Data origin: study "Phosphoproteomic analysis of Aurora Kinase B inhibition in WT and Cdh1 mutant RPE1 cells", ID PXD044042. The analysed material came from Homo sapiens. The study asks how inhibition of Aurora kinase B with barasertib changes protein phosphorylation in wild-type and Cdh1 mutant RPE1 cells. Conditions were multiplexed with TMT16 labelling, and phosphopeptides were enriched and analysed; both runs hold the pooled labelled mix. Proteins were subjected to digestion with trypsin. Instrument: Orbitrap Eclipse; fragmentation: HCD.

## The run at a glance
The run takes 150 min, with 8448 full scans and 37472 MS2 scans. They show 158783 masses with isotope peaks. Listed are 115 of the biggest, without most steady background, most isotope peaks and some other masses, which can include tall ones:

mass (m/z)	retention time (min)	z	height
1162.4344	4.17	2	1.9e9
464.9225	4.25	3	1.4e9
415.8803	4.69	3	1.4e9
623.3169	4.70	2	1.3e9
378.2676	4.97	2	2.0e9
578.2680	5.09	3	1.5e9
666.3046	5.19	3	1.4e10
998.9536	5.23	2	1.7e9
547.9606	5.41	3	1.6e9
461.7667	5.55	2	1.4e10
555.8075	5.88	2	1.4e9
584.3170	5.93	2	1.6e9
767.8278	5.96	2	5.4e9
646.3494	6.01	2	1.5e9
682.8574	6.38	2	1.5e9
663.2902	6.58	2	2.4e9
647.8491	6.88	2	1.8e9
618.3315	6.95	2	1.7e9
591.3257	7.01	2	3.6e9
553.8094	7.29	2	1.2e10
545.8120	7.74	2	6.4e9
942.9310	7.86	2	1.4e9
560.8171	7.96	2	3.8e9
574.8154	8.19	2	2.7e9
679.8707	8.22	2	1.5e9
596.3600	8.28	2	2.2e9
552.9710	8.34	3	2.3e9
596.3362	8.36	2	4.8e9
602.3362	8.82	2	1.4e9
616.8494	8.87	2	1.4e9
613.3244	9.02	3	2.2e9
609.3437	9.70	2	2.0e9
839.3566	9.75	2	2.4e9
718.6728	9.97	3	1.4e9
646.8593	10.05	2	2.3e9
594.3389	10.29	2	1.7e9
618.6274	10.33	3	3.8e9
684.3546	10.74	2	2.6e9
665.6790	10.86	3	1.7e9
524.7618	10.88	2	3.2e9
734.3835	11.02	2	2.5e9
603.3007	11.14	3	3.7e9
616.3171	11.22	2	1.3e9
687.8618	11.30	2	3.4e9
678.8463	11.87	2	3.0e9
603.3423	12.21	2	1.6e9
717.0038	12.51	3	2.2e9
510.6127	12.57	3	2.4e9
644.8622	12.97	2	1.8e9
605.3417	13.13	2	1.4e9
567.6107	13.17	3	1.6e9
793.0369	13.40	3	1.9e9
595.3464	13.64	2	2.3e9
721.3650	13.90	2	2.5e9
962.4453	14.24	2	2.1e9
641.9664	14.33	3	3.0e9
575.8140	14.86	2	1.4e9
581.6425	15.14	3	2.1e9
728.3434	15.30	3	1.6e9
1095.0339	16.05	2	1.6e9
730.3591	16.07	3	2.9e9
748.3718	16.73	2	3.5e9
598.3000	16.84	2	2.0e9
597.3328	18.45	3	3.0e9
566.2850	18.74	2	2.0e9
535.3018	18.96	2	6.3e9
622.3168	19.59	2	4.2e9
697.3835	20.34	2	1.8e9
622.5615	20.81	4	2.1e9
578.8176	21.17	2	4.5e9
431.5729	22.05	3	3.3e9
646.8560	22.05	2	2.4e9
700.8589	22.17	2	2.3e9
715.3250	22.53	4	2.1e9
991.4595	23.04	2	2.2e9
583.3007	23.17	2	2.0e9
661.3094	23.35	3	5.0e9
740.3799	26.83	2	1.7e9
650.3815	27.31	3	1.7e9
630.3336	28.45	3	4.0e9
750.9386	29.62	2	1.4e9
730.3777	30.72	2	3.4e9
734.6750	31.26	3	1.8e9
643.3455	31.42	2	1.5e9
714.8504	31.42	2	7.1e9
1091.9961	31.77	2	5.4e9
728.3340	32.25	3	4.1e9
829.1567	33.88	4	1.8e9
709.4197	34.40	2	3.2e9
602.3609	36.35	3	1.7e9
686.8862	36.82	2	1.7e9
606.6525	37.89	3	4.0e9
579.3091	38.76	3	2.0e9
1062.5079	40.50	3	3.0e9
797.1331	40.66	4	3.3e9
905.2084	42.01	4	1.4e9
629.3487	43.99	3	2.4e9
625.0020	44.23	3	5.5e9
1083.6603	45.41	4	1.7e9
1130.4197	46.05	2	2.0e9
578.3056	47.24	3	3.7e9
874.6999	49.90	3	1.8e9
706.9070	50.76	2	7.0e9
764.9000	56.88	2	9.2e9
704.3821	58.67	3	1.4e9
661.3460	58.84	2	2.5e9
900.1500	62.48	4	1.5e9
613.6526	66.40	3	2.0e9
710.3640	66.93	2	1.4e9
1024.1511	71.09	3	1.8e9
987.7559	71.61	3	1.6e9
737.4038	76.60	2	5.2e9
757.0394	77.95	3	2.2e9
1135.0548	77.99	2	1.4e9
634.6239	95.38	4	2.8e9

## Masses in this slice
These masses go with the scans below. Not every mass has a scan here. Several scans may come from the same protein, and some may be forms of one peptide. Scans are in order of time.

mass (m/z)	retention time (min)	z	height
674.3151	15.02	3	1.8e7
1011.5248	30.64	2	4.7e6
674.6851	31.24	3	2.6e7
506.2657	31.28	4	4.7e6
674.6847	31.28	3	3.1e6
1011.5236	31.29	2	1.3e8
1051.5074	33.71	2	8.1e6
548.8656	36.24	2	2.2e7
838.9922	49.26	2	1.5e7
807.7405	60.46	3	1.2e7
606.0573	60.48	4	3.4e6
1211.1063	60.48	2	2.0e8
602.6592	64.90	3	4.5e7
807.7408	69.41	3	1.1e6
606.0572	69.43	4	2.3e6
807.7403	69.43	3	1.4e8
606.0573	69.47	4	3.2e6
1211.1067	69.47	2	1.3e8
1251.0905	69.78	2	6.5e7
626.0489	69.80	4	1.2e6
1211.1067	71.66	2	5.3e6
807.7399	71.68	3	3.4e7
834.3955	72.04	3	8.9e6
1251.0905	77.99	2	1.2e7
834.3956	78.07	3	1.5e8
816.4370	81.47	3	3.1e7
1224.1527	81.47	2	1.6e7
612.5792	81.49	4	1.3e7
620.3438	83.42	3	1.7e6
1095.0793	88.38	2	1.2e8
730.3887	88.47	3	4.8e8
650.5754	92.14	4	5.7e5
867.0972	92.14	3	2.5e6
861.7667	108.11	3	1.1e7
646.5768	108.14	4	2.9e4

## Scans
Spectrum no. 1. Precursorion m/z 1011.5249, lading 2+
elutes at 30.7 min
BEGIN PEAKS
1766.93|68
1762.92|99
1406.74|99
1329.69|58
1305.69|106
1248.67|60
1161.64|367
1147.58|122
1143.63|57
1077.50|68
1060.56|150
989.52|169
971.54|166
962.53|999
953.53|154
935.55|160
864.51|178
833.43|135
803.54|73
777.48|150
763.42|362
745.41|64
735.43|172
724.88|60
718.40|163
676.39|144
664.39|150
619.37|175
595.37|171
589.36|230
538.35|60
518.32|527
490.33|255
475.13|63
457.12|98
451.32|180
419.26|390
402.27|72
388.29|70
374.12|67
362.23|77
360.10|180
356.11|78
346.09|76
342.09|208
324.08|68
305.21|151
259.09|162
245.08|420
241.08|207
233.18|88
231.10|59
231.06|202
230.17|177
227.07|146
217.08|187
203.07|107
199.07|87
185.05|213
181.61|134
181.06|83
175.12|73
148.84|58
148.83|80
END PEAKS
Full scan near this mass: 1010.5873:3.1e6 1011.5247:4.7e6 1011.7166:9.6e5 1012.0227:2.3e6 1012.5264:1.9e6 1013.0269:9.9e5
Assigned peaks:
* 305.21 = cleaved tag
* 362.23 = b1
* 419.26 = b2
* 451.32 = y1
* 490.33 = a3
* 518.32 = b3
* 538.35 = y2
* 595.37 = y3
* 619.37 = b4
* 664.39 = y4-H3PO4
* 676.39 = b5
* 735.43 = a6
* 745.41 = b6-H2O
* 763.42 = b6
* 777.48 = y5-H3PO4
* 864.51 = y6-H3PO4
* 935.55 = y7-H3PO4
* 962.53 = prec-H3PO4^2
* 989.52 = b8
* 1060.56 = b9
* 1147.58 = b10
* 1161.64 = y9-H3PO4
* 1248.67 = y10-H3PO4
* 1305.69 = y11-H3PO4
* 1329.69 = b12-H3PO4
* 1406.74 = y12-H3PO4
First choice: (tmtpro)-GGVTGSPEASIS(ph)GSK(tmtpro)
Reliability: 0.99
Protein: Neuroblast differentiation-associated protein AHNAK (AHNAK, Q09666)

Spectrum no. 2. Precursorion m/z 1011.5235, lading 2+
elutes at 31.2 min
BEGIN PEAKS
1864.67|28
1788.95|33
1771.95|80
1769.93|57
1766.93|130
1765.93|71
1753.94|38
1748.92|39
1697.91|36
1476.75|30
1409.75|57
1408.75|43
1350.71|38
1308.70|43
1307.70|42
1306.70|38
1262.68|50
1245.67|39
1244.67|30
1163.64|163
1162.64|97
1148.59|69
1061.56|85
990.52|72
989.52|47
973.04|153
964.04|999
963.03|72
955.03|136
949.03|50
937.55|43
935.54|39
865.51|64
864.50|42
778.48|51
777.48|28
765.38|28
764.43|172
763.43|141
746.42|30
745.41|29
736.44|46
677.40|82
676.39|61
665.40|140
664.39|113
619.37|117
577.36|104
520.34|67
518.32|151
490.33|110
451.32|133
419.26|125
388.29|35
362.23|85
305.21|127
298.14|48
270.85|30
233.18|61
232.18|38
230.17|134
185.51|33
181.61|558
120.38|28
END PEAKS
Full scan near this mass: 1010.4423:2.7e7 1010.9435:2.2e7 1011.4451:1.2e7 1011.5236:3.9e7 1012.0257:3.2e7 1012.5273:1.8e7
Same precursor as scan 1. A modification may sit on another residue here, which would move the fragments between the two sites. Shared peaks include scan 1's b1, b2, b3, b4, b5, b6, b8 and y1.
Assigned peaks:
* 298.14 = int. PEA
* 305.21 = cleaved tag
* 362.23 = b1
* 419.26 = b2
* 451.32 = y1
* 490.33 = a3
* 518.32 = b3
* 520.34 = y2-H3PO4
* 577.36 = y3-H3PO4
* 619.37 = b4
* 664.39 = y4-H3PO4
* 676.39 = b5
* 745.41 = b6-H2O
* 763.43 = b6
* 777.48 = y5-H3PO4
* 864.50 = y6-H3PO4
* 935.54 = y7-H3PO4
* 989.52 = b8
First choice: (tmtpro)-GGVTGSPEASISGS(ph)K(tmtpro)
Reliability: 0.95
Protein: Neuroblast differentiation-associated protein AHNAK (AHNAK, Q09666)

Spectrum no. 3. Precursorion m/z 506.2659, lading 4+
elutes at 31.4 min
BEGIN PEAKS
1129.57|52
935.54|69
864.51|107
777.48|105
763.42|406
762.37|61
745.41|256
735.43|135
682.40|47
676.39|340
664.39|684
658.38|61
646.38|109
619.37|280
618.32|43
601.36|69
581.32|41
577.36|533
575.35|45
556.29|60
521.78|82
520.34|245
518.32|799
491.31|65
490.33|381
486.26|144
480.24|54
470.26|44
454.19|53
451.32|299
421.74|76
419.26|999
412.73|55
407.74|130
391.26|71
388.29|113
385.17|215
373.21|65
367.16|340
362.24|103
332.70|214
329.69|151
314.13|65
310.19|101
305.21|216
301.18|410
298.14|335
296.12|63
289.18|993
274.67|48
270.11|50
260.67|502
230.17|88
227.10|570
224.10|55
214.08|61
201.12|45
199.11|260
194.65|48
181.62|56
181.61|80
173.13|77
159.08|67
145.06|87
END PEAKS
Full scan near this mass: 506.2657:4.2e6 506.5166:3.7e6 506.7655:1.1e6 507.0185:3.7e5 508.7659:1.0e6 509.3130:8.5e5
The same neutral mass as scan 1, in a different charge state. A modification may sit on another residue here, which would move the fragments between the two sites. Shared peaks include scan 1's b1, b2, b3, b4, b5, b6 and y1.
Assigned peaks:
* 145.06 = int. GS
* 159.08 = int. TG
* 173.13 = int. VT-CO
* 199.11 = int. PE-CO
* 201.12 = int. VT
* 227.10 = int. PE
* 260.67 = y2-H3PO4^2
* 289.18 = y3-H3PO4^2
* 296.12 = int. SPE-H2O
* 298.14 = int. PEA
* 305.21 = cleaved tag
* 314.13 = int. SPE
* 332.70 = y4-H3PO4^2
* 362.24 = b1
* 385.17 = int. SPEA
* 391.26 = a2
* 419.26 = b2
* 451.32 = y1
* 490.33 = a3
* 518.32 = b3
* 520.34 = y2-H3PO4
* 577.36 = y3-H3PO4
* 581.32 = y9-H3PO4^2
* 601.36 = b4-H2O
* 618.32 = y2
* 619.37 = b4
* 658.38 = b5-H2O
* 664.39 = y4-H3PO4
* 676.39 = b5
* 735.43 = a6
* 745.41 = b6-H2O
* 762.37 = y4
* 763.42 = b6
* 777.48 = y5-H3PO4
* 864.51 = y6-H3PO4
* 935.54 = y7-H3PO4
* 1129.57 = b10-H2O
First choice: (tmtpro)-GGVTGSPEASISGS(ph)K(tmtpro)
Reliability: 0.99
Protein: Neuroblast differentiation-associated protein AHNAK (AHNAK, Q09666)

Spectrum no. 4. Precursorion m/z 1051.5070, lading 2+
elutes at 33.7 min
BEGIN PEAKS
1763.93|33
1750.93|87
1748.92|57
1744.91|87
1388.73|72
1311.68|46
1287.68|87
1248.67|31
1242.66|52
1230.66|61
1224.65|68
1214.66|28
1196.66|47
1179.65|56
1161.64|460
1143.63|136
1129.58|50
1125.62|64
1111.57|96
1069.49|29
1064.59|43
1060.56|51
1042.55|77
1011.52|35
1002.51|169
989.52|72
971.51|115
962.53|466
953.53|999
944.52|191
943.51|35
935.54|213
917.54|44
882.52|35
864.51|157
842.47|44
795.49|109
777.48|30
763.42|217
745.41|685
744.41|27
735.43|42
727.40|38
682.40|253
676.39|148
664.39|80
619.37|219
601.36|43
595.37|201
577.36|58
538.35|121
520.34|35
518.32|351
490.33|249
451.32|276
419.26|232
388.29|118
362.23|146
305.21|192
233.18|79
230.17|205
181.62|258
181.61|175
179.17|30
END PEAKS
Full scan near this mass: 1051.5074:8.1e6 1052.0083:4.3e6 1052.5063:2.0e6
Relative to scan 1, the neutral mass is about 79.96 Da heavier. The peaks in common include scan 1's b1, b2, b3, b4, b5, y1, y2 and y3. Moved by the same mass: scan 1's b8 to 1069.49.
Assigned peaks:
* 305.21 = cleaved tag
* 362.23 = b1
* 419.26 = b2
* 451.32 = y1
* 490.33 = a3
* 518.32 = b3
* 520.34 = y2-H2O
* 538.35 = y2
* 577.36 = y3-H2O
* 595.37 = y3
* 601.36 = b4-H2O
* 619.37 = b4
* 664.39 = y4-H2O
* 676.39 = b5
* 682.40 = y4
* 745.41 = b6-H3PO4
* 777.48 = y5-H2O
* 795.49 = y5
* 842.47 = b7-H3PO4
* 864.51 = y6-H3PO4
* 935.54 = y7-H3PO4
* 971.51 = b8-H3PO4
* 1002.51 = prec-H3PO4^2
* 1042.55 = b9-H3PO4
* 1064.59 = y8-H3PO4
* 1069.49 = b8
* 1161.64 = y9-H3PO4
First choice: (tmtpro)-GGVTGS(ph)PEAS(ph)ISGSK(tmtpro)
Reliability: 0.65
Competing matches: (tmtpro)-GGVTGS(ph)PEASIS(ph)GSK(tmtpro) (0.30)
Localization is not certain.
Protein: Neuroblast differentiation-associated protein AHNAK (AHNAK, Q09666)

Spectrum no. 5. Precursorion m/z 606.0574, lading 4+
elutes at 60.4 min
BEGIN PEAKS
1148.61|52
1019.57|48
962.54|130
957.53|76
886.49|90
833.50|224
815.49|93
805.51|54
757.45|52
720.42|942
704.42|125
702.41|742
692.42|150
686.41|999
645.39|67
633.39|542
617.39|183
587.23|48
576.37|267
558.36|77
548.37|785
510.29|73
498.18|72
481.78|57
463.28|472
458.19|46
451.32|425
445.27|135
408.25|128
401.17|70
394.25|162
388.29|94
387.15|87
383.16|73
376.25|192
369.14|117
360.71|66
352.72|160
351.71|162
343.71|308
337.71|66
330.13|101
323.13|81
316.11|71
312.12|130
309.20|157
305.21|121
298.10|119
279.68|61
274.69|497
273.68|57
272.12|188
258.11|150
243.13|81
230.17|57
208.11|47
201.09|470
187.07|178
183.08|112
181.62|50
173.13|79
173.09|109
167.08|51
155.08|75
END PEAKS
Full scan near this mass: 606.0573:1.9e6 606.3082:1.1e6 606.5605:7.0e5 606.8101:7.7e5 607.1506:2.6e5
Assigned peaks:
* 173.09 = int. EA-CO
* 183.08 = int. EA-H2O
* 187.07 = int. EG
* 201.09 = int. EA
* 243.13 = int. LE
* 258.11 = int. GEA
* 272.12 = int. AEA
* 274.69 = y2^2
* 298.10 = int. EGE-H2O
* 305.21 = cleaved tag
* 309.20 = y3-H3PO4^2
* 312.12 = int. EAE-H2O
* 316.11 = int. EGE
* 330.13 = int. EAE
* 352.72 = y4-H3PO4^2
* 376.25 = b1
* 387.15 = int. EGEA
* 401.17 = int. EAEA
* 445.27 = b2-H2O
* 451.32 = y1
* 463.28 = b2
* 548.37 = y2
* 558.36 = b3-H2O
* 576.37 = b3
* 617.39 = y3-H3PO4
* 633.39 = b4
* 692.42 = a5
* 702.41 = b5-H2O
* 704.42 = y4-H3PO4
* 720.42 = b5
* 805.51 = a6
* 815.49 = b6-H2O
* 833.50 = b6
* 962.54 = b7
* 1019.57 = b8
* 1148.61 = b9
First choice: (tmtpro)-ASLGSLEGEAEAEASS(ph)PK(tmtpro)
Reliability: 0.99
Protein: Neuroblast differentiation-associated protein AHNAK (AHNAK, Q09666)

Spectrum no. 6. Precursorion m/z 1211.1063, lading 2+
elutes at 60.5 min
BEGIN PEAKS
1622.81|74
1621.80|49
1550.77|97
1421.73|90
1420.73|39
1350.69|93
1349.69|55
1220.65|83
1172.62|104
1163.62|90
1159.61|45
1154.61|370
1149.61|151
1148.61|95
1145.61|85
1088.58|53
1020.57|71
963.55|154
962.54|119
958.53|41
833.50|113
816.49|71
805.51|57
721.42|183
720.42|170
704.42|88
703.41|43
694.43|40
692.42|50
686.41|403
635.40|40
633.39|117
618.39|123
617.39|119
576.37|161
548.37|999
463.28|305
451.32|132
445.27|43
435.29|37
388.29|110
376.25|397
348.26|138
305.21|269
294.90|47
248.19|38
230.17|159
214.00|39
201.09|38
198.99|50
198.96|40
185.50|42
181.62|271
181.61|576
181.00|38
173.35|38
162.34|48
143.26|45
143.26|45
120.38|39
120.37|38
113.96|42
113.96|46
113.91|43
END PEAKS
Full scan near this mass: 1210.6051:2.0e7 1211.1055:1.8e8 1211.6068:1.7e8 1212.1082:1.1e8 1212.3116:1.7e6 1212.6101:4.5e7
Same neutral mass as scan 5, at another charge and at about the same time. A modification may sit on another residue here, which would move the fragments between the two sites. Recurring here: that scan's b3, b4, b5, b6, b7, b9, y1 and y2.
Assigned peaks:
* 305.21 = cleaved tag
* 348.26 = a1
* 376.25 = b1
* 435.29 = a2
* 445.27 = b2-H2O
* 451.32 = y1
* 463.28 = b2
* 548.37 = y2
* 576.37 = b3
* 617.39 = y3-H2O
* 633.39 = b4
* 635.40 = y3
* 692.42 = a5
* 704.42 = y4-H3PO4
* 720.42 = b5
* 805.51 = a6
* 833.50 = b6
* 962.54 = b7
* 1148.61 = b9
First choice: (tmtpro)-ASLGSLEGEAEAEAS(ph)SPK(tmtpro)
Reliability: 0.70
Competing matches: (tmtpro)-ASLGSLEGEAEAEASS(ph)PK(tmtpro) (0.30)
Localization is not certain.
Protein: Neuroblast differentiation-associated protein AHNAK (AHNAK, Q09666)

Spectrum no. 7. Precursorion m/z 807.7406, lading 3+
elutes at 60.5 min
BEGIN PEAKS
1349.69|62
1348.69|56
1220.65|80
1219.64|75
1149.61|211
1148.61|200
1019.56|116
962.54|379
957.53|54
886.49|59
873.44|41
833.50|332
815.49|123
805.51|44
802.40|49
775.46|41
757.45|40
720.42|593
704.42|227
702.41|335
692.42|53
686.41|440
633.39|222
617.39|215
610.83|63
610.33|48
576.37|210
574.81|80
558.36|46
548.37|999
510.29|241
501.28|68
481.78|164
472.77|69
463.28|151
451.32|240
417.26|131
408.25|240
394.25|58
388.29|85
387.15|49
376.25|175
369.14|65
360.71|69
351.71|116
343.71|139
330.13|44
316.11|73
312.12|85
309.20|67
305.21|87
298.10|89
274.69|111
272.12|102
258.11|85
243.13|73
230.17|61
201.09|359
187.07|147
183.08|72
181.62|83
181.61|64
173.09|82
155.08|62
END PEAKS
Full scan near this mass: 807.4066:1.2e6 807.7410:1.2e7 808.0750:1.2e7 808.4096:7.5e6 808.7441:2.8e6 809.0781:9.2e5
The same neutral mass as scan 5, in a different charge state and at about the same time. Shared peaks include scan 5's b5, b6, b7, b8, b9, y1, y2 and y2^2.
Assigned peaks:
* 173.09 = int. EA-CO
* 183.08 = int. EA-H2O
* 187.07 = int. EG
* 201.09 = int. EA
* 243.13 = int. LE
* 258.11 = int. GEA
* 272.12 = int. AEA
* 274.69 = y2^2
* 298.10 = int. EGE-H2O
* 305.21 = cleaved tag
* 309.20 = y3-H3PO4^2
* 312.12 = int. EAE-H2O
* 316.11 = int. EGE
* 330.13 = int. EAE
* 376.25 = b1
* 387.15 = int. EGEA
* 451.32 = y1
* 463.28 = b2
* 548.37 = y2
* 558.36 = b3-H2O
* 576.37 = b3
* 617.39 = y3-H3PO4
* 633.39 = b4
* 692.42 = a5
* 702.41 = b5-H2O
* 704.42 = y4-H3PO4
* 720.42 = b5
* 775.46 = y5-H3PO4
* 802.40 = y4
* 805.51 = a6
* 815.49 = b6-H2O
* 833.50 = b6
* 873.44 = y5
* 962.54 = b7
* 1019.56 = b8
* 1148.61 = b9
* 1149.61 = b9 iso1
* 1219.64 = b10
* 1220.65 = b10 iso1
* 1348.69 = b11
* 1349.69 = b11 iso1
First choice: (tmtpro)-ASLGSLEGEAEAEASS(ph)PK(tmtpro)
Reliability: 0.99
Protein: Neuroblast differentiation-associated protein AHNAK (AHNAK, Q09666)

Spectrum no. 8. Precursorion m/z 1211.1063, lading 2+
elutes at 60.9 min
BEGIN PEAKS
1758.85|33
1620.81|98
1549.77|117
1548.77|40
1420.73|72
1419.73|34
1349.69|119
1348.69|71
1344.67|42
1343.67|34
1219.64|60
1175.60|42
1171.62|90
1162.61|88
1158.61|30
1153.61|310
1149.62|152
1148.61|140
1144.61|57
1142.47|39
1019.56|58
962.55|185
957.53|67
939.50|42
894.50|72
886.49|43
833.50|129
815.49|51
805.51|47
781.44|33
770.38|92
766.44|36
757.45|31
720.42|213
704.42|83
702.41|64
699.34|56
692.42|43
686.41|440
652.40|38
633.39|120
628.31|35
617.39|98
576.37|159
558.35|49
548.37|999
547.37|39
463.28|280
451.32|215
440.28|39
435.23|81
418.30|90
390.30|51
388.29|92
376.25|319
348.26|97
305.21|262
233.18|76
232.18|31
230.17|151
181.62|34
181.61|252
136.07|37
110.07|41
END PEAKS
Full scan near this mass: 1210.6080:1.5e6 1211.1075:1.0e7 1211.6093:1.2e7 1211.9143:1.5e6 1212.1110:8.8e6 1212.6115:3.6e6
The same neutral mass as scan 7, at another charge and at about the same time. Shared peaks include scan 7's b6, b7, b8, b9, b10, b11, y1 and y2.
Assigned peaks:
* 305.21 = cleaved tag
* 348.26 = a1
* 376.25 = b1
* 451.32 = y1
* 463.28 = b2
* 548.37 = y2
* 558.35 = b3-H2O
* 576.37 = b3
* 617.39 = y3-H3PO4
* 633.39 = b4
* 692.42 = a5
* 702.41 = b5-H2O
* 704.42 = y4-H3PO4
* 720.42 = b5
* 805.51 = a6
* 815.49 = b6-H2O
* 833.50 = b6
* 962.55 = b7
* 1019.56 = b8
* 1148.61 = b9
* 1149.62 = b9 iso1
* 1219.64 = b10
* 1348.69 = b11
* 1419.73 = b12
* 1548.77 = b13
First choice: (tmtpro)-ASLGSLEGEAEAEASS(ph)PK(tmtpro)
Reliability: 0.95
Protein: Neuroblast differentiation-associated protein AHNAK (AHNAK, Q09666)

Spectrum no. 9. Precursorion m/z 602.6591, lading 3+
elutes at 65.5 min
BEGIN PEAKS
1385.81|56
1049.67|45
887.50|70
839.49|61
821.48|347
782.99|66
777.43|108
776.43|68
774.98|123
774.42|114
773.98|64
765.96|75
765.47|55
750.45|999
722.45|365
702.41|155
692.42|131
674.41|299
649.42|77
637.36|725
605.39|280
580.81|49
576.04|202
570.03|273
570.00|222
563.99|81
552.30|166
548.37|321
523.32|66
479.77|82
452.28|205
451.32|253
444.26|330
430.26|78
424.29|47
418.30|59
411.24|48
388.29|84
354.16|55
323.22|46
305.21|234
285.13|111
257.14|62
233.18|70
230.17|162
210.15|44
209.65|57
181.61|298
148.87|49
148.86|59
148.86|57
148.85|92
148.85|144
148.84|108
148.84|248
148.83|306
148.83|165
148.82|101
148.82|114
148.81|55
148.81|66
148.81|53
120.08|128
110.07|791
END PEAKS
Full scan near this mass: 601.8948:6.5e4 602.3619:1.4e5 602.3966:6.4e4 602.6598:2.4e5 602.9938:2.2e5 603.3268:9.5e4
Assigned peaks:
* 110.07 = H immonium
* 120.08 = F immonium
* 257.14 = int. HF-CO
* 285.13 = int. HF
* 305.21 = cleaved tag
* 411.24 = y5-H3PO4^2
* 424.29 = a1
* 444.26 = b6^2
* 451.32 = y1
* 452.28 = b1
* 479.77 = y6-H3PO4^2
* 523.32 = b2
* 548.37 = y2
* 552.30 = b8-H3PO4^2
* 570.00 = prec-H3PO4^3
* 580.81 = b9-H3PO4^2
* 605.39 = y3
* 637.36 = b4
* 674.41 = y4-H3PO4
* 722.45 = a5
* 750.45 = b5
* 821.48 = y5-H3PO4
* 887.50 = b6
First choice: (tmtpro)-FAGGLHFS(ph)GPK(tmtpro)
Reliability: 0.99
Protein: Neuroblast differentiation-associated protein AHNAK (AHNAK, Q09666)

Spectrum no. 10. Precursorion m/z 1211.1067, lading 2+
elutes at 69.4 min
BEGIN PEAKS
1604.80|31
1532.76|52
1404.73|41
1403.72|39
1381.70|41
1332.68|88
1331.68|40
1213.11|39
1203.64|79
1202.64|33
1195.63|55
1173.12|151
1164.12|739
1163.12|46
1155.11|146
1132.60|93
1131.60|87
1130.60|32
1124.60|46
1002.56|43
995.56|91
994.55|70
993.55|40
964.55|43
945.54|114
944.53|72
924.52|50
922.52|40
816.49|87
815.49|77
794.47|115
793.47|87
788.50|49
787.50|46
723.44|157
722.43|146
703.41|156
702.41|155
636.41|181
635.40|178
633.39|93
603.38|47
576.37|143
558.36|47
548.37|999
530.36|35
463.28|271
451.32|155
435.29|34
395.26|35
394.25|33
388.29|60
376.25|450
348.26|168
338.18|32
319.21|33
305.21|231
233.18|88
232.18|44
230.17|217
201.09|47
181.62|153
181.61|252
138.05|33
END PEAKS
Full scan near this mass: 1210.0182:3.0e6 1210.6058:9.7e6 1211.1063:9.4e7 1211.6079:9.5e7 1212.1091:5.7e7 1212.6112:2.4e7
The same precursor as scan 8, but 9 min later. A modification may sit on another residue here, which would move the fragments between the two sites. Recurring here: scan 8's b1, b2, b3, b4, y1 and y2.
Assigned peaks:
* 201.09 = int. EA
* 305.21 = cleaved tag
* 348.26 = a1
* 376.25 = b1
* 435.29 = a2
* 451.32 = y1
* 463.28 = b2
* 530.36 = y2-H2O
* 548.37 = y2
* 558.36 = b3-H2O
* 576.37 = b3
* 633.39 = b4
* 635.40 = y3
* 702.41 = b5-H3PO4
* 722.43 = y4
* 793.47 = y5
* 815.49 = b6-H3PO4
* 922.52 = y6
* 944.53 = b7-H3PO4
* 993.55 = y7
* 1130.60 = b9-H3PO4
* 1604.80 = y13-NH3
First choice: (tmtpro)-ASLGS(ph)LEGEAEAEASSPK(tmtpro)
Reliability: 0.99
Protein: Neuroblast differentiation-associated protein AHNAK (AHNAK, Q09666)

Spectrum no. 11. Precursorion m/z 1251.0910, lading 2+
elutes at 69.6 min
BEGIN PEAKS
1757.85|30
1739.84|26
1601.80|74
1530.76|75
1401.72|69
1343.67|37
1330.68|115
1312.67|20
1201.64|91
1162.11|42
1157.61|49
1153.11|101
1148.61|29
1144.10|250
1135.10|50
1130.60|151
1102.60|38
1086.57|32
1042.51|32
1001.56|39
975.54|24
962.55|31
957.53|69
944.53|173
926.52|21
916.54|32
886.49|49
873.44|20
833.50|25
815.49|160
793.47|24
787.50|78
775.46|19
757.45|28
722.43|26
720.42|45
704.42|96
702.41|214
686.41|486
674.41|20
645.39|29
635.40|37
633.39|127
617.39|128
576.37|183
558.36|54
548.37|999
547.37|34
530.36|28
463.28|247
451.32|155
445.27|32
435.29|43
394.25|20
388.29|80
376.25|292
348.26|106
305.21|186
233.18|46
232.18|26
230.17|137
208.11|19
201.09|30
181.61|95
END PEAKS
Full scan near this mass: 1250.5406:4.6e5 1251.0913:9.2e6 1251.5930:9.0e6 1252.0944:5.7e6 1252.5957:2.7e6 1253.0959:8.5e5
Against scan 5, this peptide measures about 79.97 Da heavier. Shared peaks include that scan's b1, b2, b3, b4, y1 and y2. Moved by the same mass: scan 5's b7 to 1042.51.
Assigned peaks:
* 201.09 = int. EA
* 305.21 = cleaved tag
* 348.26 = a1
* 376.25 = b1
* 435.29 = a2
* 445.27 = b2-H2O
* 451.32 = y1
* 463.28 = b2
* 530.36 = y2-H2O
* 548.37 = y2
* 558.36 = b3-H2O
* 576.37 = b3
* 617.39 = y3-H3PO4
* 633.39 = b4
* 702.41 = b5-H3PO4
* 704.42 = y4-H3PO4
* 775.46 = y5-H3PO4
* 815.49 = b6-H3PO4
* 873.44 = y5
* 944.53 = b7-H3PO4
* 975.54 = y7-H3PO4
* 1001.56 = b8-H3PO4
* 1042.51 = b7
* 1130.60 = b9-H3PO4
* 1201.64 = b10-H3PO4
* 1330.68 = b11-H3PO4
* 1401.72 = b12-H3PO4
* 1530.76 = b13-H3PO4
* 1601.80 = b14-H3PO4
First choice: (tmtpro)-ASLGS(ph)LEGEAEAEASS(ph)PK(tmtpro)
Reliability: 0.80
Competing matches: (tmtpro)-ASLGS(ph)LEGEAEAEAS(ph)SPK(tmtpro) (0.15)
Localization is not certain.
Protein: Neuroblast differentiation-associated protein AHNAK (AHNAK, Q09666)

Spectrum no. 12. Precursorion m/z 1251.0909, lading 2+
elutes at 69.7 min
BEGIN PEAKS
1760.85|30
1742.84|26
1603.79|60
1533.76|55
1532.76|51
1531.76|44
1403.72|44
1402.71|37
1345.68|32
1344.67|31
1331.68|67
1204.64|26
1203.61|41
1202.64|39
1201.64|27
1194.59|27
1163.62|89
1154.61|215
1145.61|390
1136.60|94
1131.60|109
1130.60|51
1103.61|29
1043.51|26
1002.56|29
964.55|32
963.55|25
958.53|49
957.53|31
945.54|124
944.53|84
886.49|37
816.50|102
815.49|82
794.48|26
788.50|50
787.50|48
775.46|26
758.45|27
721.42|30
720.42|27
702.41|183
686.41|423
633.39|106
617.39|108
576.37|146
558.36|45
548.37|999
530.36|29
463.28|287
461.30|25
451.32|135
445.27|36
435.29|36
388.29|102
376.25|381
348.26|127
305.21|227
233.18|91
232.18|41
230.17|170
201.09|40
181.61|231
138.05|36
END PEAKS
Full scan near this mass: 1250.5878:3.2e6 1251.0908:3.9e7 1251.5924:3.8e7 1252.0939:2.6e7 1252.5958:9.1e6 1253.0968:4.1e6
Against scan 5, the neutral mass is about 79.97 Da heavier. Shared peaks include scan 5's b1, b2, b3, b4, y1 and y2.
Assigned peaks:
* 201.09 = int. EA
* 305.21 = cleaved tag
* 348.26 = a1
* 376.25 = b1
* 435.29 = a2
* 445.27 = b2-H2O
* 451.32 = y1
* 463.28 = b2
* 530.36 = y2-H2O
* 548.37 = y2
* 558.36 = b3-H2O
* 576.37 = b3
* 617.39 = y3-H3PO4
* 633.39 = b4
* 702.41 = b5-H3PO4
* 775.46 = y5-H3PO4
* 815.49 = b6-H3PO4
* 944.53 = b7-H3PO4
* 1130.60 = b9-H3PO4
* 1201.64 = b10-H3PO4
* 1202.64 = b10-H3PO4 iso1
First choice: (tmtpro)-ASLGS(ph)LEGEAEAEASS(ph)PK(tmtpro)
Reliability: 0.95
Protein: Neuroblast differentiation-associated protein AHNAK (AHNAK, Q09666)

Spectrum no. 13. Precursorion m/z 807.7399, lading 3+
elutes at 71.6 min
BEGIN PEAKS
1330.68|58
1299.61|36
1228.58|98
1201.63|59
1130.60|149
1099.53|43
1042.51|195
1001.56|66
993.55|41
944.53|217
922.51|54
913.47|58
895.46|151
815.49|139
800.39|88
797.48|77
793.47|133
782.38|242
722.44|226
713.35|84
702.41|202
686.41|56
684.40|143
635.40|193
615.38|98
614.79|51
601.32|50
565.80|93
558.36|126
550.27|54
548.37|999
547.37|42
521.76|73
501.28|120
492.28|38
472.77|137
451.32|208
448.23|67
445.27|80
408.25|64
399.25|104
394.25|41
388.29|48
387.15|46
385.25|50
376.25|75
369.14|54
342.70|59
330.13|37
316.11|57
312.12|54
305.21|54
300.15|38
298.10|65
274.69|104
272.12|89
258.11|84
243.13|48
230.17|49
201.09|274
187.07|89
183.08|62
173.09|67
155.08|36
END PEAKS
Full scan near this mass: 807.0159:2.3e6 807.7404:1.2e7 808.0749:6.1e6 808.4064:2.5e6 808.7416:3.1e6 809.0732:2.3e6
Same neutral mass as scan 8, at another charge, but 11 min later. A modification may sit on another residue here, which would move the fragments between the two sites. Shared peaks include that scan's b1, y1 and y2.
Assigned peaks:
* 173.09 = int. EA-CO
* 183.08 = int. EA-H2O
* 187.07 = int. EG
* 201.09 = int. EA
* 243.13 = int. LE
* 258.11 = int. GEA
* 272.12 = int. AEA
* 274.69 = y2^2
* 298.10 = int. EGE-H2O
* 300.15 = int. LEG
* 305.21 = cleaved tag
* 312.12 = int. EAE-H2O
* 316.11 = int. EGE
* 330.13 = int. EAE
* 376.25 = b1
* 387.15 = int. EGEA
* 445.27 = b2-H3PO4
* 451.32 = y1
* 548.37 = y2
* 558.36 = b3-H3PO4
* 615.38 = b4-H3PO4
* 635.40 = y3
* 702.41 = b5-H3PO4
* 713.35 = b4
* 722.44 = y4
* 782.38 = b5-H2O
* 793.47 = y5
* 800.39 = b5
* 815.49 = b6-H3PO4
* 895.46 = b6-H2O
* 913.47 = b6
* 922.51 = y6
* 944.53 = b7-H3PO4
* 993.55 = y7
* 1001.56 = b8-H3PO4
* 1042.51 = b7
* 1099.53 = b8
* 1130.60 = b9-H3PO4
* 1201.63 = b10-H3PO4
* 1228.58 = b9
* 1299.61 = b10
* 1330.68 = b11-H3PO4
First choice: (tmtpro)-AS(ph)LGSLEGEAEAEASSPK(tmtpro)
Reliability: 0.99
Protein: Neuroblast differentiation-associated protein AHNAK (AHNAK, Q09666)

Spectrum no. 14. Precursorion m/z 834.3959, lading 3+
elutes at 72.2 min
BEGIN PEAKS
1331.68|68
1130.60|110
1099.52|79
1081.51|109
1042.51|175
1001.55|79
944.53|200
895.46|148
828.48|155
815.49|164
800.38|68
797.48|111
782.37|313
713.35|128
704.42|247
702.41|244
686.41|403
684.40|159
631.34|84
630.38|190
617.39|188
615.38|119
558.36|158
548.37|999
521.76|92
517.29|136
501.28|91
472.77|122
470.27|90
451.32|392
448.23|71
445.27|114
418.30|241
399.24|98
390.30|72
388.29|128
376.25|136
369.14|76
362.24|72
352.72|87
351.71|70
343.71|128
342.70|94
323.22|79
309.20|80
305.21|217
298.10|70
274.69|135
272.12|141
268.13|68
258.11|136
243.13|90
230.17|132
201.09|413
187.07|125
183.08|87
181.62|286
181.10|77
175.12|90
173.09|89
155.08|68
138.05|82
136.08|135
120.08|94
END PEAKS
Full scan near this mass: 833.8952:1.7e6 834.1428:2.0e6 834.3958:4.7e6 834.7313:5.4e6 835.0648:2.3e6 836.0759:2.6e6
Same neutral mass as scan 12, in a different charge state, but 2 min later. A modification may sit on another residue here, which would move the fragments between the two sites. Recurring here: that scan's b1, y1 and y2.
Assigned peaks:
* 173.09 = int. EA-CO
* 183.08 = int. EA-H2O
* 187.07 = int. EG
* 201.09 = int. EA
* 243.13 = int. LE
* 258.11 = int. GEA
* 272.12 = int. AEA
* 274.69 = y2^2
* 305.21 = cleaved tag
* 309.20 = y3-H3PO4^2
* 352.72 = y4-H3PO4^2
* 376.25 = b1
* 445.27 = b2-H3PO4
* 451.32 = y1
* 548.37 = y2
* 558.36 = b3-H3PO4
* 615.38 = b4-H3PO4
* 617.39 = y3-H3PO4
* 702.41 = b5-H3PO4
* 704.42 = y4-H3PO4
* 713.35 = b4
* 782.37 = b5-H2O
* 800.38 = b5
* 815.49 = b6-H3PO4
* 895.46 = b6-H2O
* 944.53 = b7-H3PO4
* 1001.55 = b8-H3PO4
* 1042.51 = b7
* 1130.60 = b9-H3PO4
First choice: (tmtpro)-AS(ph)LGSLEGEAEAEASS(ph)PK(tmtpro)
Reliability: 0.98
Protein: Neuroblast differentiation-associated protein AHNAK (AHNAK, Q09666)

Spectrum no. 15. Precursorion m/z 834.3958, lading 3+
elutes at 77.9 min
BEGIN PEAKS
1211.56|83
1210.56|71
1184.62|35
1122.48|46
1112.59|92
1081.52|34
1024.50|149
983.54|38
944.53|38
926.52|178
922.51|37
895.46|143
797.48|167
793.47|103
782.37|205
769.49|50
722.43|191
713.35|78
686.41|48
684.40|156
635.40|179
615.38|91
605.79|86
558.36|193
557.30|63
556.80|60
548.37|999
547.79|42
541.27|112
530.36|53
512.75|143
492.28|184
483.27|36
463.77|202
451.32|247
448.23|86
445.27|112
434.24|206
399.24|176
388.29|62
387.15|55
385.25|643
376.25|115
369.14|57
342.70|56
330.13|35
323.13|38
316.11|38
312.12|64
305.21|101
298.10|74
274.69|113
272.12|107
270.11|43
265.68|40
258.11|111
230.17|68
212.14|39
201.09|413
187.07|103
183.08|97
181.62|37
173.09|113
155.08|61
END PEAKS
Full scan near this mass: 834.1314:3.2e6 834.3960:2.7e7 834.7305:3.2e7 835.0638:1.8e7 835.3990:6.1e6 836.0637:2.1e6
Same precursor as scan 14, but 6 min later. A modification may sit on another residue here, which would move the fragments between the two sites. The peaks in common include that scan's b1, b4, y1, y2 and y2^2.
Assigned peaks:
* 258.11 = int. GEA
* 272.12 = int. AEA
* 274.69 = y2^2
* 298.10 = int. EGE-H2O
* 305.21 = cleaved tag
* 312.12 = int. EAE-H2O
* 316.11 = int. EGE
* 330.13 = int. EAE
* 376.25 = b1
* 387.15 = int. EGEA
* 445.27 = b2-H3PO4
* 451.32 = y1
* 530.36 = y2-H2O
* 548.37 = y2
* 558.36 = b3-H3PO4
* 615.38 = b4-H3PO4
* 635.40 = y3
* 713.35 = b4
* 722.43 = y4
* 782.37 = b5-H3PO4
* 793.47 = y5
* 895.46 = b6-H3PO4
* 922.51 = y6
* 1024.50 = b7-H3PO4
* 1081.52 = b8-H3PO4
* 1122.48 = b7
* 1210.56 = b9-H3PO4
* 1211.56 = b9-H3PO4 iso1
First choice: (tmtpro)-AS(ph)LGS(ph)LEGEAEAEASSPK(tmtpro)
Reliability: 0.99
Protein: Neuroblast differentiation-associated protein AHNAK (AHNAK, Q09666)

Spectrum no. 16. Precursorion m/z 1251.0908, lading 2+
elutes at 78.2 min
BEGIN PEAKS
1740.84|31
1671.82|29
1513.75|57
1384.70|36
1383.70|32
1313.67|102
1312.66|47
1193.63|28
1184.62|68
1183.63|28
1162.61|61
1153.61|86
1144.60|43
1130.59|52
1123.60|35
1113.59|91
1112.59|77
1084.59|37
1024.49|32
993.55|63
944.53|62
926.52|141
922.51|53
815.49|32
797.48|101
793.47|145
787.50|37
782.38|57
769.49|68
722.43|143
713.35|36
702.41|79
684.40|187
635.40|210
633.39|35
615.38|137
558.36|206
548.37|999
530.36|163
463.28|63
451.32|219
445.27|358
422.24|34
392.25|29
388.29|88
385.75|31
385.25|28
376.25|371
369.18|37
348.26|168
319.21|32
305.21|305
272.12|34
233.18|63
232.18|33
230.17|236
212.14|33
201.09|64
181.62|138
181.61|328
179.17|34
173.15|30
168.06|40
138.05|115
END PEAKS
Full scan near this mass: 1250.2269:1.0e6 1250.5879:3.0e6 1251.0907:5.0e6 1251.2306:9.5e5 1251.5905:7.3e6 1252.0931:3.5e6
The same precursor as scan 12, but 8 min later. A modification may sit on another residue here, which would move the fragments between the two sites. The peaks in common include scan 12's b1, y1 and y2.
Assigned peaks:
* 201.09 = int. EA
* 272.12 = int. AEA
* 305.21 = cleaved tag
* 348.26 = a1
* 376.25 = b1
* 445.27 = b2-H3PO4
* 451.32 = y1
* 530.36 = y2-H2O
* 548.37 = y2
* 558.36 = b3-H3PO4
* 615.38 = b4-H3PO4
* 635.40 = y3
* 713.35 = b4
* 722.43 = y4
* 782.38 = b5-H3PO4
* 793.47 = y5
* 922.51 = y6
* 993.55 = y7
* 1024.49 = b7-H3PO4
* 1193.63 = y9
First choice: (tmtpro)-AS(ph)LGS(ph)LEGEAEAEASSPK(tmtpro)
Reliability: 0.99
Protein: Neuroblast differentiation-associated protein AHNAK (AHNAK, Q09666)

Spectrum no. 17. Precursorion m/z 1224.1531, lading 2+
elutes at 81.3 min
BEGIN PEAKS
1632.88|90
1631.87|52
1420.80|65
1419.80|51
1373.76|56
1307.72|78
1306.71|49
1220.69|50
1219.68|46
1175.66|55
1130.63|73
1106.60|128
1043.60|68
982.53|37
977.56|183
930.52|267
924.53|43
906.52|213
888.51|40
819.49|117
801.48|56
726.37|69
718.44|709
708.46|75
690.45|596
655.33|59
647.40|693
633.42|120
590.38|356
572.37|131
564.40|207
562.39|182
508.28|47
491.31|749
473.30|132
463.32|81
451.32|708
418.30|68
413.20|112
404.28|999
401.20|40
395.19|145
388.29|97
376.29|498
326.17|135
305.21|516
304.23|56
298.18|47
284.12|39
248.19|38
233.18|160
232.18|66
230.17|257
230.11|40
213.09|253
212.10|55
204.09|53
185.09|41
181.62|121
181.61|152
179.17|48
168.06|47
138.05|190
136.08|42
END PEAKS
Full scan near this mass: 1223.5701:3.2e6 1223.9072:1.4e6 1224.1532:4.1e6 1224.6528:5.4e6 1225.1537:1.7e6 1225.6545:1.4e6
Assigned peaks:
* 185.09 = int. PD-CO
* 213.09 = int. PD
* 284.12 = int. APD
* 305.21 = cleaved tag
* 326.17 = int. PDL
* 376.29 = a1
* 401.20 = int. SLEA
* 404.28 = b1
* 413.20 = int. PDLS
* 451.32 = y1
* 463.32 = a2
* 473.30 = b2-H2O
* 491.31 = b2
* 562.39 = a3
* 564.40 = y2
* 572.37 = b3-H2O
* 590.38 = b3
* 633.42 = y3-H3PO4
* 647.40 = b4
* 655.33 = int. PDLSLE
* 690.45 = y4-H3PO4
* 718.44 = b5
* 819.49 = y5-H3PO4
* 906.52 = y6-H3PO4
* 930.52 = b7
* 977.56 = y7-H3PO4
* 1043.60 = b8
* 1106.60 = y8-H3PO4
* 1130.63 = b9
* 1219.68 = y9-H3PO4
* 1220.69 = y9-H3PO4 iso1
* 1306.71 = y10-H3PO4
* 1307.72 = y10-H3PO4 iso1
* 1419.80 = y11-H3PO4
* 1420.80 = y11-H3PO4 iso1
* 1631.87 = y13-H3PO4
* 1632.88 = y13-H3PO4 iso1
First choice: (tmtpro)-VSVGAPDLSLEASEGS(ph)IK(tmtpro)
Reliability: 0.95
Protein: Neuroblast differentiation-associated protein AHNAK (AHNAK, Q09666)

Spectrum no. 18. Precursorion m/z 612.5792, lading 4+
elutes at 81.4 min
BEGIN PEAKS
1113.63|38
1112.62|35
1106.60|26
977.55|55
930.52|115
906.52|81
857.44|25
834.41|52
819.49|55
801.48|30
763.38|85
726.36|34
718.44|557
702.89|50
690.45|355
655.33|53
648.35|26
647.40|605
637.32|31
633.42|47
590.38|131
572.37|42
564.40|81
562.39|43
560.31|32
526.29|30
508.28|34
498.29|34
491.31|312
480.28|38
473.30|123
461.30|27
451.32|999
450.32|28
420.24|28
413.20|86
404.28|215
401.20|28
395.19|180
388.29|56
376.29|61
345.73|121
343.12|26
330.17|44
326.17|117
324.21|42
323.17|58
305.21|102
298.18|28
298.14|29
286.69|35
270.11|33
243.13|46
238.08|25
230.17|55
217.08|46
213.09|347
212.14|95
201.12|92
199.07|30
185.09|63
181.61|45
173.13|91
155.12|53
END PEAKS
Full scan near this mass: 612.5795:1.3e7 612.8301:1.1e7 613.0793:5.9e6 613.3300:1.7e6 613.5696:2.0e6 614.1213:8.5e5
Same neutral mass as scan 17, at another charge and at about the same time. Recurring here: scan 17's b1, b2, b3, b4, b5, b7, y1 and y2.
Assigned peaks:
* 173.13 = int. LS-CO
* 185.09 = int. PD-CO
* 199.07 = int. SE-H2O
* 201.12 = int. LS
* 213.09 = int. PD
* 217.08 = int. SE
* 243.13 = int. LE
* 305.21 = cleaved tag
* 326.17 = int. PDL
* 330.17 = int. SLE
* 345.73 = y4-H3PO4^2
* 376.29 = a1
* 401.20 = int. SLEA
* 404.28 = b1
* 413.20 = int. PDLS
* 451.32 = y1
* 473.30 = b2-H2O
* 491.31 = b2
* 526.29 = int. PDLSL
* 562.39 = a3
* 564.40 = y2
* 572.37 = b3-H2O
* 590.38 = b3
* 633.42 = y3-H3PO4
* 647.40 = b4
* 655.33 = int. PDLSLE
* 690.45 = y4-H3PO4
* 718.44 = b5
* 819.49 = y5-H3PO4
* 906.52 = y6-H3PO4
* 930.52 = b7
* 977.55 = y7-H3PO4
* 1106.60 = y8-H3PO4
* 1112.62 = b9-H2O
* 1113.63 = b9-H2O iso1
First choice: (tmtpro)-VSVGAPDLSLEASEGS(ph)IK(tmtpro)
Reliability: 0.99
Protein: Neuroblast differentiation-associated protein AHNAK (AHNAK, Q09666)

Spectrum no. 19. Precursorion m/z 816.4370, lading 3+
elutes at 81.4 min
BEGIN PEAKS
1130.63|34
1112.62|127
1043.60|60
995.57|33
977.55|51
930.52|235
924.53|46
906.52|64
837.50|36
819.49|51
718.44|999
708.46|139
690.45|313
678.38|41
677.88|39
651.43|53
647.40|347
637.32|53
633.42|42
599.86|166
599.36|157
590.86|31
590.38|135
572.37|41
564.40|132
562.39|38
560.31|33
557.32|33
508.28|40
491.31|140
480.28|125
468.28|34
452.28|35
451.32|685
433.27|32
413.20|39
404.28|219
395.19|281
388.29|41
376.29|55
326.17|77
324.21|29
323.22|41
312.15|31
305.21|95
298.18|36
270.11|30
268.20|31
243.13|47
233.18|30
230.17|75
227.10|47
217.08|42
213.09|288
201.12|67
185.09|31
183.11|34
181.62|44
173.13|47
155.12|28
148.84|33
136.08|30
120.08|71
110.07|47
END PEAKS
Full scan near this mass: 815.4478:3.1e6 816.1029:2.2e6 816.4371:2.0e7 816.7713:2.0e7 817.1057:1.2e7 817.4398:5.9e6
The same neutral mass as scan 18, at another charge and at about the same time. A modification may sit on another residue here, which would move the fragments between the two sites. Recurring here: scan 18's b1, b2, b3, b4, b5, b7, y1 and y2.
Assigned peaks:
* 173.13 = int. SI-CO
* 183.11 = int. SI-H2O
* 185.09 = int. PD-CO
* 201.12 = int. SI
* 213.09 = int. PD
* 217.08 = int. SE
* 243.13 = int. LE
* 305.21 = cleaved tag
* 326.17 = int. PDL
* 376.29 = a1
* 404.28 = b1
* 451.32 = y1
* 491.31 = b2
* 562.39 = a3
* 564.40 = y2
* 572.37 = b3-H2O
* 590.38 = b3
* 633.42 = y3-H2O
* 647.40 = b4
* 651.43 = y3
* 690.45 = y4-H2O
* 708.46 = y4
* 718.44 = b5
* 819.49 = y5-H2O
* 837.50 = y5
* 906.52 = y6-H2O
* 924.53 = y6
* 930.52 = b7
* 977.55 = y7-H2O
* 995.57 = y7
* 1043.60 = b8
* 1112.62 = b9-H3PO4
First choice: (tmtpro)-VSVGAPDLS(ph)LEASEGSIK(tmtpro)
Reliability: 0.85
Competing matches: (tmtpro)-VSVGAPDLSLEAS(ph)EGSIK(tmtpro) (0.10)
Localization is not certain.
Protein: Neuroblast differentiation-associated protein AHNAK (AHNAK, Q09666)

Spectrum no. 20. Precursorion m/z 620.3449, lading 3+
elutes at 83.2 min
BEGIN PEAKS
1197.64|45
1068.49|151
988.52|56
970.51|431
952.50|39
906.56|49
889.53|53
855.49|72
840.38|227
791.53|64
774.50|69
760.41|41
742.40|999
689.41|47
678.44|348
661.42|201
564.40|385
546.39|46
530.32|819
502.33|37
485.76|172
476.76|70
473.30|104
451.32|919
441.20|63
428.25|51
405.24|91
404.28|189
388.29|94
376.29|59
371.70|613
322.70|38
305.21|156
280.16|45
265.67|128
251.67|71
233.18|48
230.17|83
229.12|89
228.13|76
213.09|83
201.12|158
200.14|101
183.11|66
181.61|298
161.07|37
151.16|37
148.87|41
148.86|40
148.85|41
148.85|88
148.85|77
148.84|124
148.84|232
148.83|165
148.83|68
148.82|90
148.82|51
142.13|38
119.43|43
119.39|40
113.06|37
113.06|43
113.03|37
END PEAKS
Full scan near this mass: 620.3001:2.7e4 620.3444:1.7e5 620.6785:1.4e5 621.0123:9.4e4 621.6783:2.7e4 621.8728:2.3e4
Assigned peaks:
* 200.14 = int. LN-CO
* 201.12 = int. DL-CO
* 213.09 = int. PD
* 228.13 = int. LN
* 229.12 = int. DL
* 305.21 = cleaved tag
* 376.29 = a1
* 404.28 = b1
* 441.20 = int. PDLD
* 451.32 = y1
* 473.30 = b2-H3PO4
* 530.32 = b3-H3PO4
* 546.39 = y2-H2O
* 564.40 = y2
* 661.42 = y3-NH3
* 678.44 = y3
* 742.40 = b5-H3PO4
* 774.50 = y4-NH3
* 791.53 = y4
* 840.38 = b5
* 855.49 = b6-H3PO4
* 889.53 = y5-NH3
* 906.56 = y5
* 970.51 = b7-H3PO4
* 1068.49 = b7
* 1197.64 = b9-H3PO4
First choice: (tmtpro)-VS(ph)GPDLDLNLK(tmtpro)
Reliability: 0.99
Protein: Neuroblast differentiation-associated protein AHNAK (AHNAK, Q09666)

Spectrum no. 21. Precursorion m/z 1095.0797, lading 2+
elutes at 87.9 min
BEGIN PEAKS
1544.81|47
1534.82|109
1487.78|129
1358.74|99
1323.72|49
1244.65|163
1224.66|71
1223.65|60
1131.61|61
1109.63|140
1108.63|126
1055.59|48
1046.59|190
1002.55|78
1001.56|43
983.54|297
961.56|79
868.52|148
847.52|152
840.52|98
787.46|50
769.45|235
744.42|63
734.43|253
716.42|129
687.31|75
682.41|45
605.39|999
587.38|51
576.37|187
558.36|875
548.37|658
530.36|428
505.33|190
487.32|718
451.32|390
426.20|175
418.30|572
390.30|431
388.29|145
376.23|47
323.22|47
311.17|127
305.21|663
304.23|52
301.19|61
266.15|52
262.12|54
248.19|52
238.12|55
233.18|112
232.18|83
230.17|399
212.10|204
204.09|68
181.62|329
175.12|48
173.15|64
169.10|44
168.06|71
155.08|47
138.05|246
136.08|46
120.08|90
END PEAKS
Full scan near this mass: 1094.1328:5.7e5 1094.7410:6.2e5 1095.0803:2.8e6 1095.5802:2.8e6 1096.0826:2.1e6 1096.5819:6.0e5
Assigned peaks:
* 120.08 = F immonium
* 155.08 = int. GP
* 169.10 = int. AP
* 212.10 = int. PN
* 262.12 = int. FN
* 305.21 = cleaved tag
* 311.17 = int. PNV
* 390.30 = a1
* 418.30 = b1
* 426.20 = int. PNVD
* 451.32 = y1
* 487.32 = b2-H3PO4
* 530.36 = y2-H2O
* 548.37 = y2
* 558.36 = b3-H3PO4
* 587.38 = y3-H2O
* 605.39 = y3
* 687.31 = int. PNVDFN
* 716.42 = y4-H2O
* 734.43 = y4
* 769.45 = b5-H3PO4
* 847.52 = y5
* 868.52 = b6-H3PO4
* 961.56 = y6
* 983.54 = b7-H3PO4
* 1108.63 = y7
* 1109.63 = y7 iso1
* 1223.65 = y8
* 1224.66 = y8 iso1
* 1244.65 = b9-H3PO4
First choice: (tmtpro)-IS(ph)APNVDFNLEGPK(tmtpro)
Reliability: 0.99
Protein: Neuroblast differentiation-associated protein AHNAK (AHNAK, Q09666)

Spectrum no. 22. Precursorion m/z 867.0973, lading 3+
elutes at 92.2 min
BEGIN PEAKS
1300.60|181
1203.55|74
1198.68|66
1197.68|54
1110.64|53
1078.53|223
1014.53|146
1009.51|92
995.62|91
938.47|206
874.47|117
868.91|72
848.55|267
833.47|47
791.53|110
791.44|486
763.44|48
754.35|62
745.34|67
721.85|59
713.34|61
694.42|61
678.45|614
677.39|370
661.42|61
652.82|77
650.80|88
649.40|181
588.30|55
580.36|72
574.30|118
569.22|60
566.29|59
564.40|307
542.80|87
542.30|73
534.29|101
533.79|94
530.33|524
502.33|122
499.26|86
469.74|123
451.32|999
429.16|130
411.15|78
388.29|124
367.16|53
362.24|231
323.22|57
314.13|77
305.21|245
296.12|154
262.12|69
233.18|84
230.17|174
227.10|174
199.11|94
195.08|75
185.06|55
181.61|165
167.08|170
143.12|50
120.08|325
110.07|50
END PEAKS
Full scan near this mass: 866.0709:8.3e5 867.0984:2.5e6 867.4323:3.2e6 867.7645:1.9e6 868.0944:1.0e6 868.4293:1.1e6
Assigned peaks:
* 120.08 = F immonium
* 199.11 = int. PE-CO
* 227.10 = int. PE
* 262.12 = int. FN
* 296.12 = int. PES-H2O
* 305.21 = cleaved tag
* 314.13 = int. PES
* 362.24 = b1
* 429.16 = int. PESD
* 451.32 = y1
* 502.33 = a3
* 530.33 = b3
* 564.40 = y2
* 649.40 = a4
* 661.42 = y3-NH3
* 677.39 = b4
* 678.45 = y3
* 763.44 = a5
* 791.44 = b5
* 791.53 = y4
* 848.55 = y5
* 874.47 = b6-CH4SO
* 938.47 = b6
* 995.62 = y6
* 1009.51 = b7
* 1078.53 = b8-H3PO4
* 1110.64 = y7
* 1197.68 = y8
* 1198.68 = y8 iso1
First choice: (tmtpro)-GPAFNM(ox)AS(ph)PESDFGINLK(tmtpro)
Reliability: 0.99
Protein: Neuroblast differentiation-associated protein AHNAK (AHNAK, Q09666)

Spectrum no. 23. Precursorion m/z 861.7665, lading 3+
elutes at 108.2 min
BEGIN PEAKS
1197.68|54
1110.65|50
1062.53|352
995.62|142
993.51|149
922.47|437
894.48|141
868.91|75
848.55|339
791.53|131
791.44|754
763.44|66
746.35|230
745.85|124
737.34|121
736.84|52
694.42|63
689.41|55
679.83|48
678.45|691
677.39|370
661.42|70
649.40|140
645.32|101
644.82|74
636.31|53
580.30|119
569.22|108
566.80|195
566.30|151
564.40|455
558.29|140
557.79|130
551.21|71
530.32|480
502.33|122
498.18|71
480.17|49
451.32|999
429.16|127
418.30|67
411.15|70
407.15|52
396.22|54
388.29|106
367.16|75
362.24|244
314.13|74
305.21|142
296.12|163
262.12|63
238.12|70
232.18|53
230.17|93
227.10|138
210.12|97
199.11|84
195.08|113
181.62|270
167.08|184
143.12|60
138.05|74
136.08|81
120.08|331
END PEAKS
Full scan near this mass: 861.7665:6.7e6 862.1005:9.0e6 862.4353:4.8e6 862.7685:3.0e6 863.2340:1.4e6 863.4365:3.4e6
Against scan 22, this peptide measures about 15.99 Da lighter. Shared peaks include scan 22's y1, y2, y3, y4, y5, y6, y7 and y8. Moved by the same mass: scan 22's b6 to 922.47, b7 to 993.51.
Assigned peaks:
* 120.08 = F immonium
* 199.11 = int. PE-CO
* 227.10 = int. PE
* 262.12 = int. FN
* 296.12 = int. PES-H2O
* 305.21 = cleaved tag
* 314.13 = int. PES
* 362.24 = b1
* 407.15 = int. SDFG
* 429.16 = int. PESD
* 451.32 = y1
* 502.33 = a3
* 530.32 = b3
* 564.40 = y2
* 649.40 = a4
* 661.42 = y3-NH3
* 677.39 = b4
* 678.45 = y3
* 763.44 = a5
* 791.44 = b5
* 791.53 = y4
* 848.55 = y5
* 894.48 = a6
* 922.47 = b6
* 993.51 = b7
* 995.62 = y6
* 1062.53 = b8-H3PO4
* 1110.65 = y7
* 1197.68 = y8
First choice: (tmtpro)-GPAFNMAS(ph)PESDFGINLK(tmtpro)
Reliability: 0.99
Protein: Neuroblast differentiation-associated protein AHNAK (AHNAK, Q09666)

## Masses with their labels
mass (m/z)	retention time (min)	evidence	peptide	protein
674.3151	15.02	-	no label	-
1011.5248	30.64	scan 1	(tmtpro)-GGVTGSPEASIS(ph)GSK(tmtpro)	AHNAK
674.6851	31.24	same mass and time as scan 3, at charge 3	(tmtpro)-GGVTGSPEASISGS(ph)K(tmtpro)	AHNAK
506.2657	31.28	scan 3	(tmtpro)-GGVTGSPEASISGS(ph)K(tmtpro)	AHNAK
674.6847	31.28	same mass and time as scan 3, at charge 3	(tmtpro)-GGVTGSPEASISGS(ph)K(tmtpro)	AHNAK
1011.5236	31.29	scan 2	(tmtpro)-GGVTGSPEASISGS(ph)K(tmtpro)	AHNAK
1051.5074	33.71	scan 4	(tmtpro)-GGVTGS(ph)PEAS(ph)ISGSK(tmtpro) (site uncertain)	AHNAK
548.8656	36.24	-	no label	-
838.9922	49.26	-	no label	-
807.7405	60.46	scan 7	(tmtpro)-ASLGSLEGEAEAEASS(ph)PK(tmtpro)	AHNAK
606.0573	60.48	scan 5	(tmtpro)-ASLGSLEGEAEAEASS(ph)PK(tmtpro)	AHNAK
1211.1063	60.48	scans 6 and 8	(tmtpro)-ASLGSLEGEAEAEASS(ph)PK(tmtpro)	AHNAK
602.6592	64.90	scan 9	(tmtpro)-FAGGLHFS(ph)GPK(tmtpro)	AHNAK
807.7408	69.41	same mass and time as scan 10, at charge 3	(tmtpro)-ASLGS(ph)LEGEAEAEASSPK(tmtpro)	AHNAK
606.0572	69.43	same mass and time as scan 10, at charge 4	(tmtpro)-ASLGS(ph)LEGEAEAEASSPK(tmtpro)	AHNAK
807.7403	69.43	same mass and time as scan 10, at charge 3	(tmtpro)-ASLGS(ph)LEGEAEAEASSPK(tmtpro)	AHNAK
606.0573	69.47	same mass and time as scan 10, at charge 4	(tmtpro)-ASLGS(ph)LEGEAEAEASSPK(tmtpro)	AHNAK
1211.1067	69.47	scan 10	(tmtpro)-ASLGS(ph)LEGEAEAEASSPK(tmtpro)	AHNAK
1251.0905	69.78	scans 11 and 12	(tmtpro)-ASLGS(ph)LEGEAEAEASS(ph)PK(tmtpro)	AHNAK
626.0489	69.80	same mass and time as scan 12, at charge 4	(tmtpro)-ASLGS(ph)LEGEAEAEASS(ph)PK(tmtpro)	AHNAK
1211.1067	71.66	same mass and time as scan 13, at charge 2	(tmtpro)-AS(ph)LGSLEGEAEAEASSPK(tmtpro)	AHNAK
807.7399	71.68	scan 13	(tmtpro)-AS(ph)LGSLEGEAEAEASSPK(tmtpro)	AHNAK
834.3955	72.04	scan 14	(tmtpro)-AS(ph)LGSLEGEAEAEASS(ph)PK(tmtpro)	AHNAK
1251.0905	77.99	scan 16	(tmtpro)-AS(ph)LGS(ph)LEGEAEAEASSPK(tmtpro)	AHNAK
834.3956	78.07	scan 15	(tmtpro)-AS(ph)LGS(ph)LEGEAEAEASSPK(tmtpro)	AHNAK
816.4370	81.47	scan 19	(tmtpro)-VSVGAPDLS(ph)LEASEGSIK(tmtpro) (site uncertain)	AHNAK
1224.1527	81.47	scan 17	(tmtpro)-VSVGAPDLSLEASEGS(ph)IK(tmtpro)	AHNAK
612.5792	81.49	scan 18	(tmtpro)-VSVGAPDLSLEASEGS(ph)IK(tmtpro)	AHNAK
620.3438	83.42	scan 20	(tmtpro)-VS(ph)GPDLDLNLK(tmtpro)	AHNAK
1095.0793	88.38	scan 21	(tmtpro)-IS(ph)APNVDFNLEGPK(tmtpro)	AHNAK
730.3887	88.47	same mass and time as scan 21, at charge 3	(tmtpro)-IS(ph)APNVDFNLEGPK(tmtpro)	AHNAK
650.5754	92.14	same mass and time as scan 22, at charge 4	(tmtpro)-GPAFNM(ox)AS(ph)PESDFGINLK(tmtpro)	AHNAK
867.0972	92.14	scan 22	(tmtpro)-GPAFNM(ox)AS(ph)PESDFGINLK(tmtpro)	AHNAK
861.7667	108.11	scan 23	(tmtpro)-GPAFNMAS(ph)PESDFGINLK(tmtpro)	AHNAK
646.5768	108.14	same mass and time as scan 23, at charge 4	(tmtpro)-GPAFNMAS(ph)PESDFGINLK(tmtpro)	AHNAK

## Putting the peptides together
- Scans 1, 2, 3, 4, 5, 6, 7, 8, 9, 10, 11, 12, 13, 14, 15, 16, 17, 18, 19, 20, 21, 22 and 23: 7 peptides of Neuroblast differentiation-associated protein AHNAK (AHNAK, Q09666). These scans cover residues 5297-5307, 5385-5402, 5447-5460, 5545-5562, 5613-5623, 5726-5740 and 5748-5765 of its 5890 residues.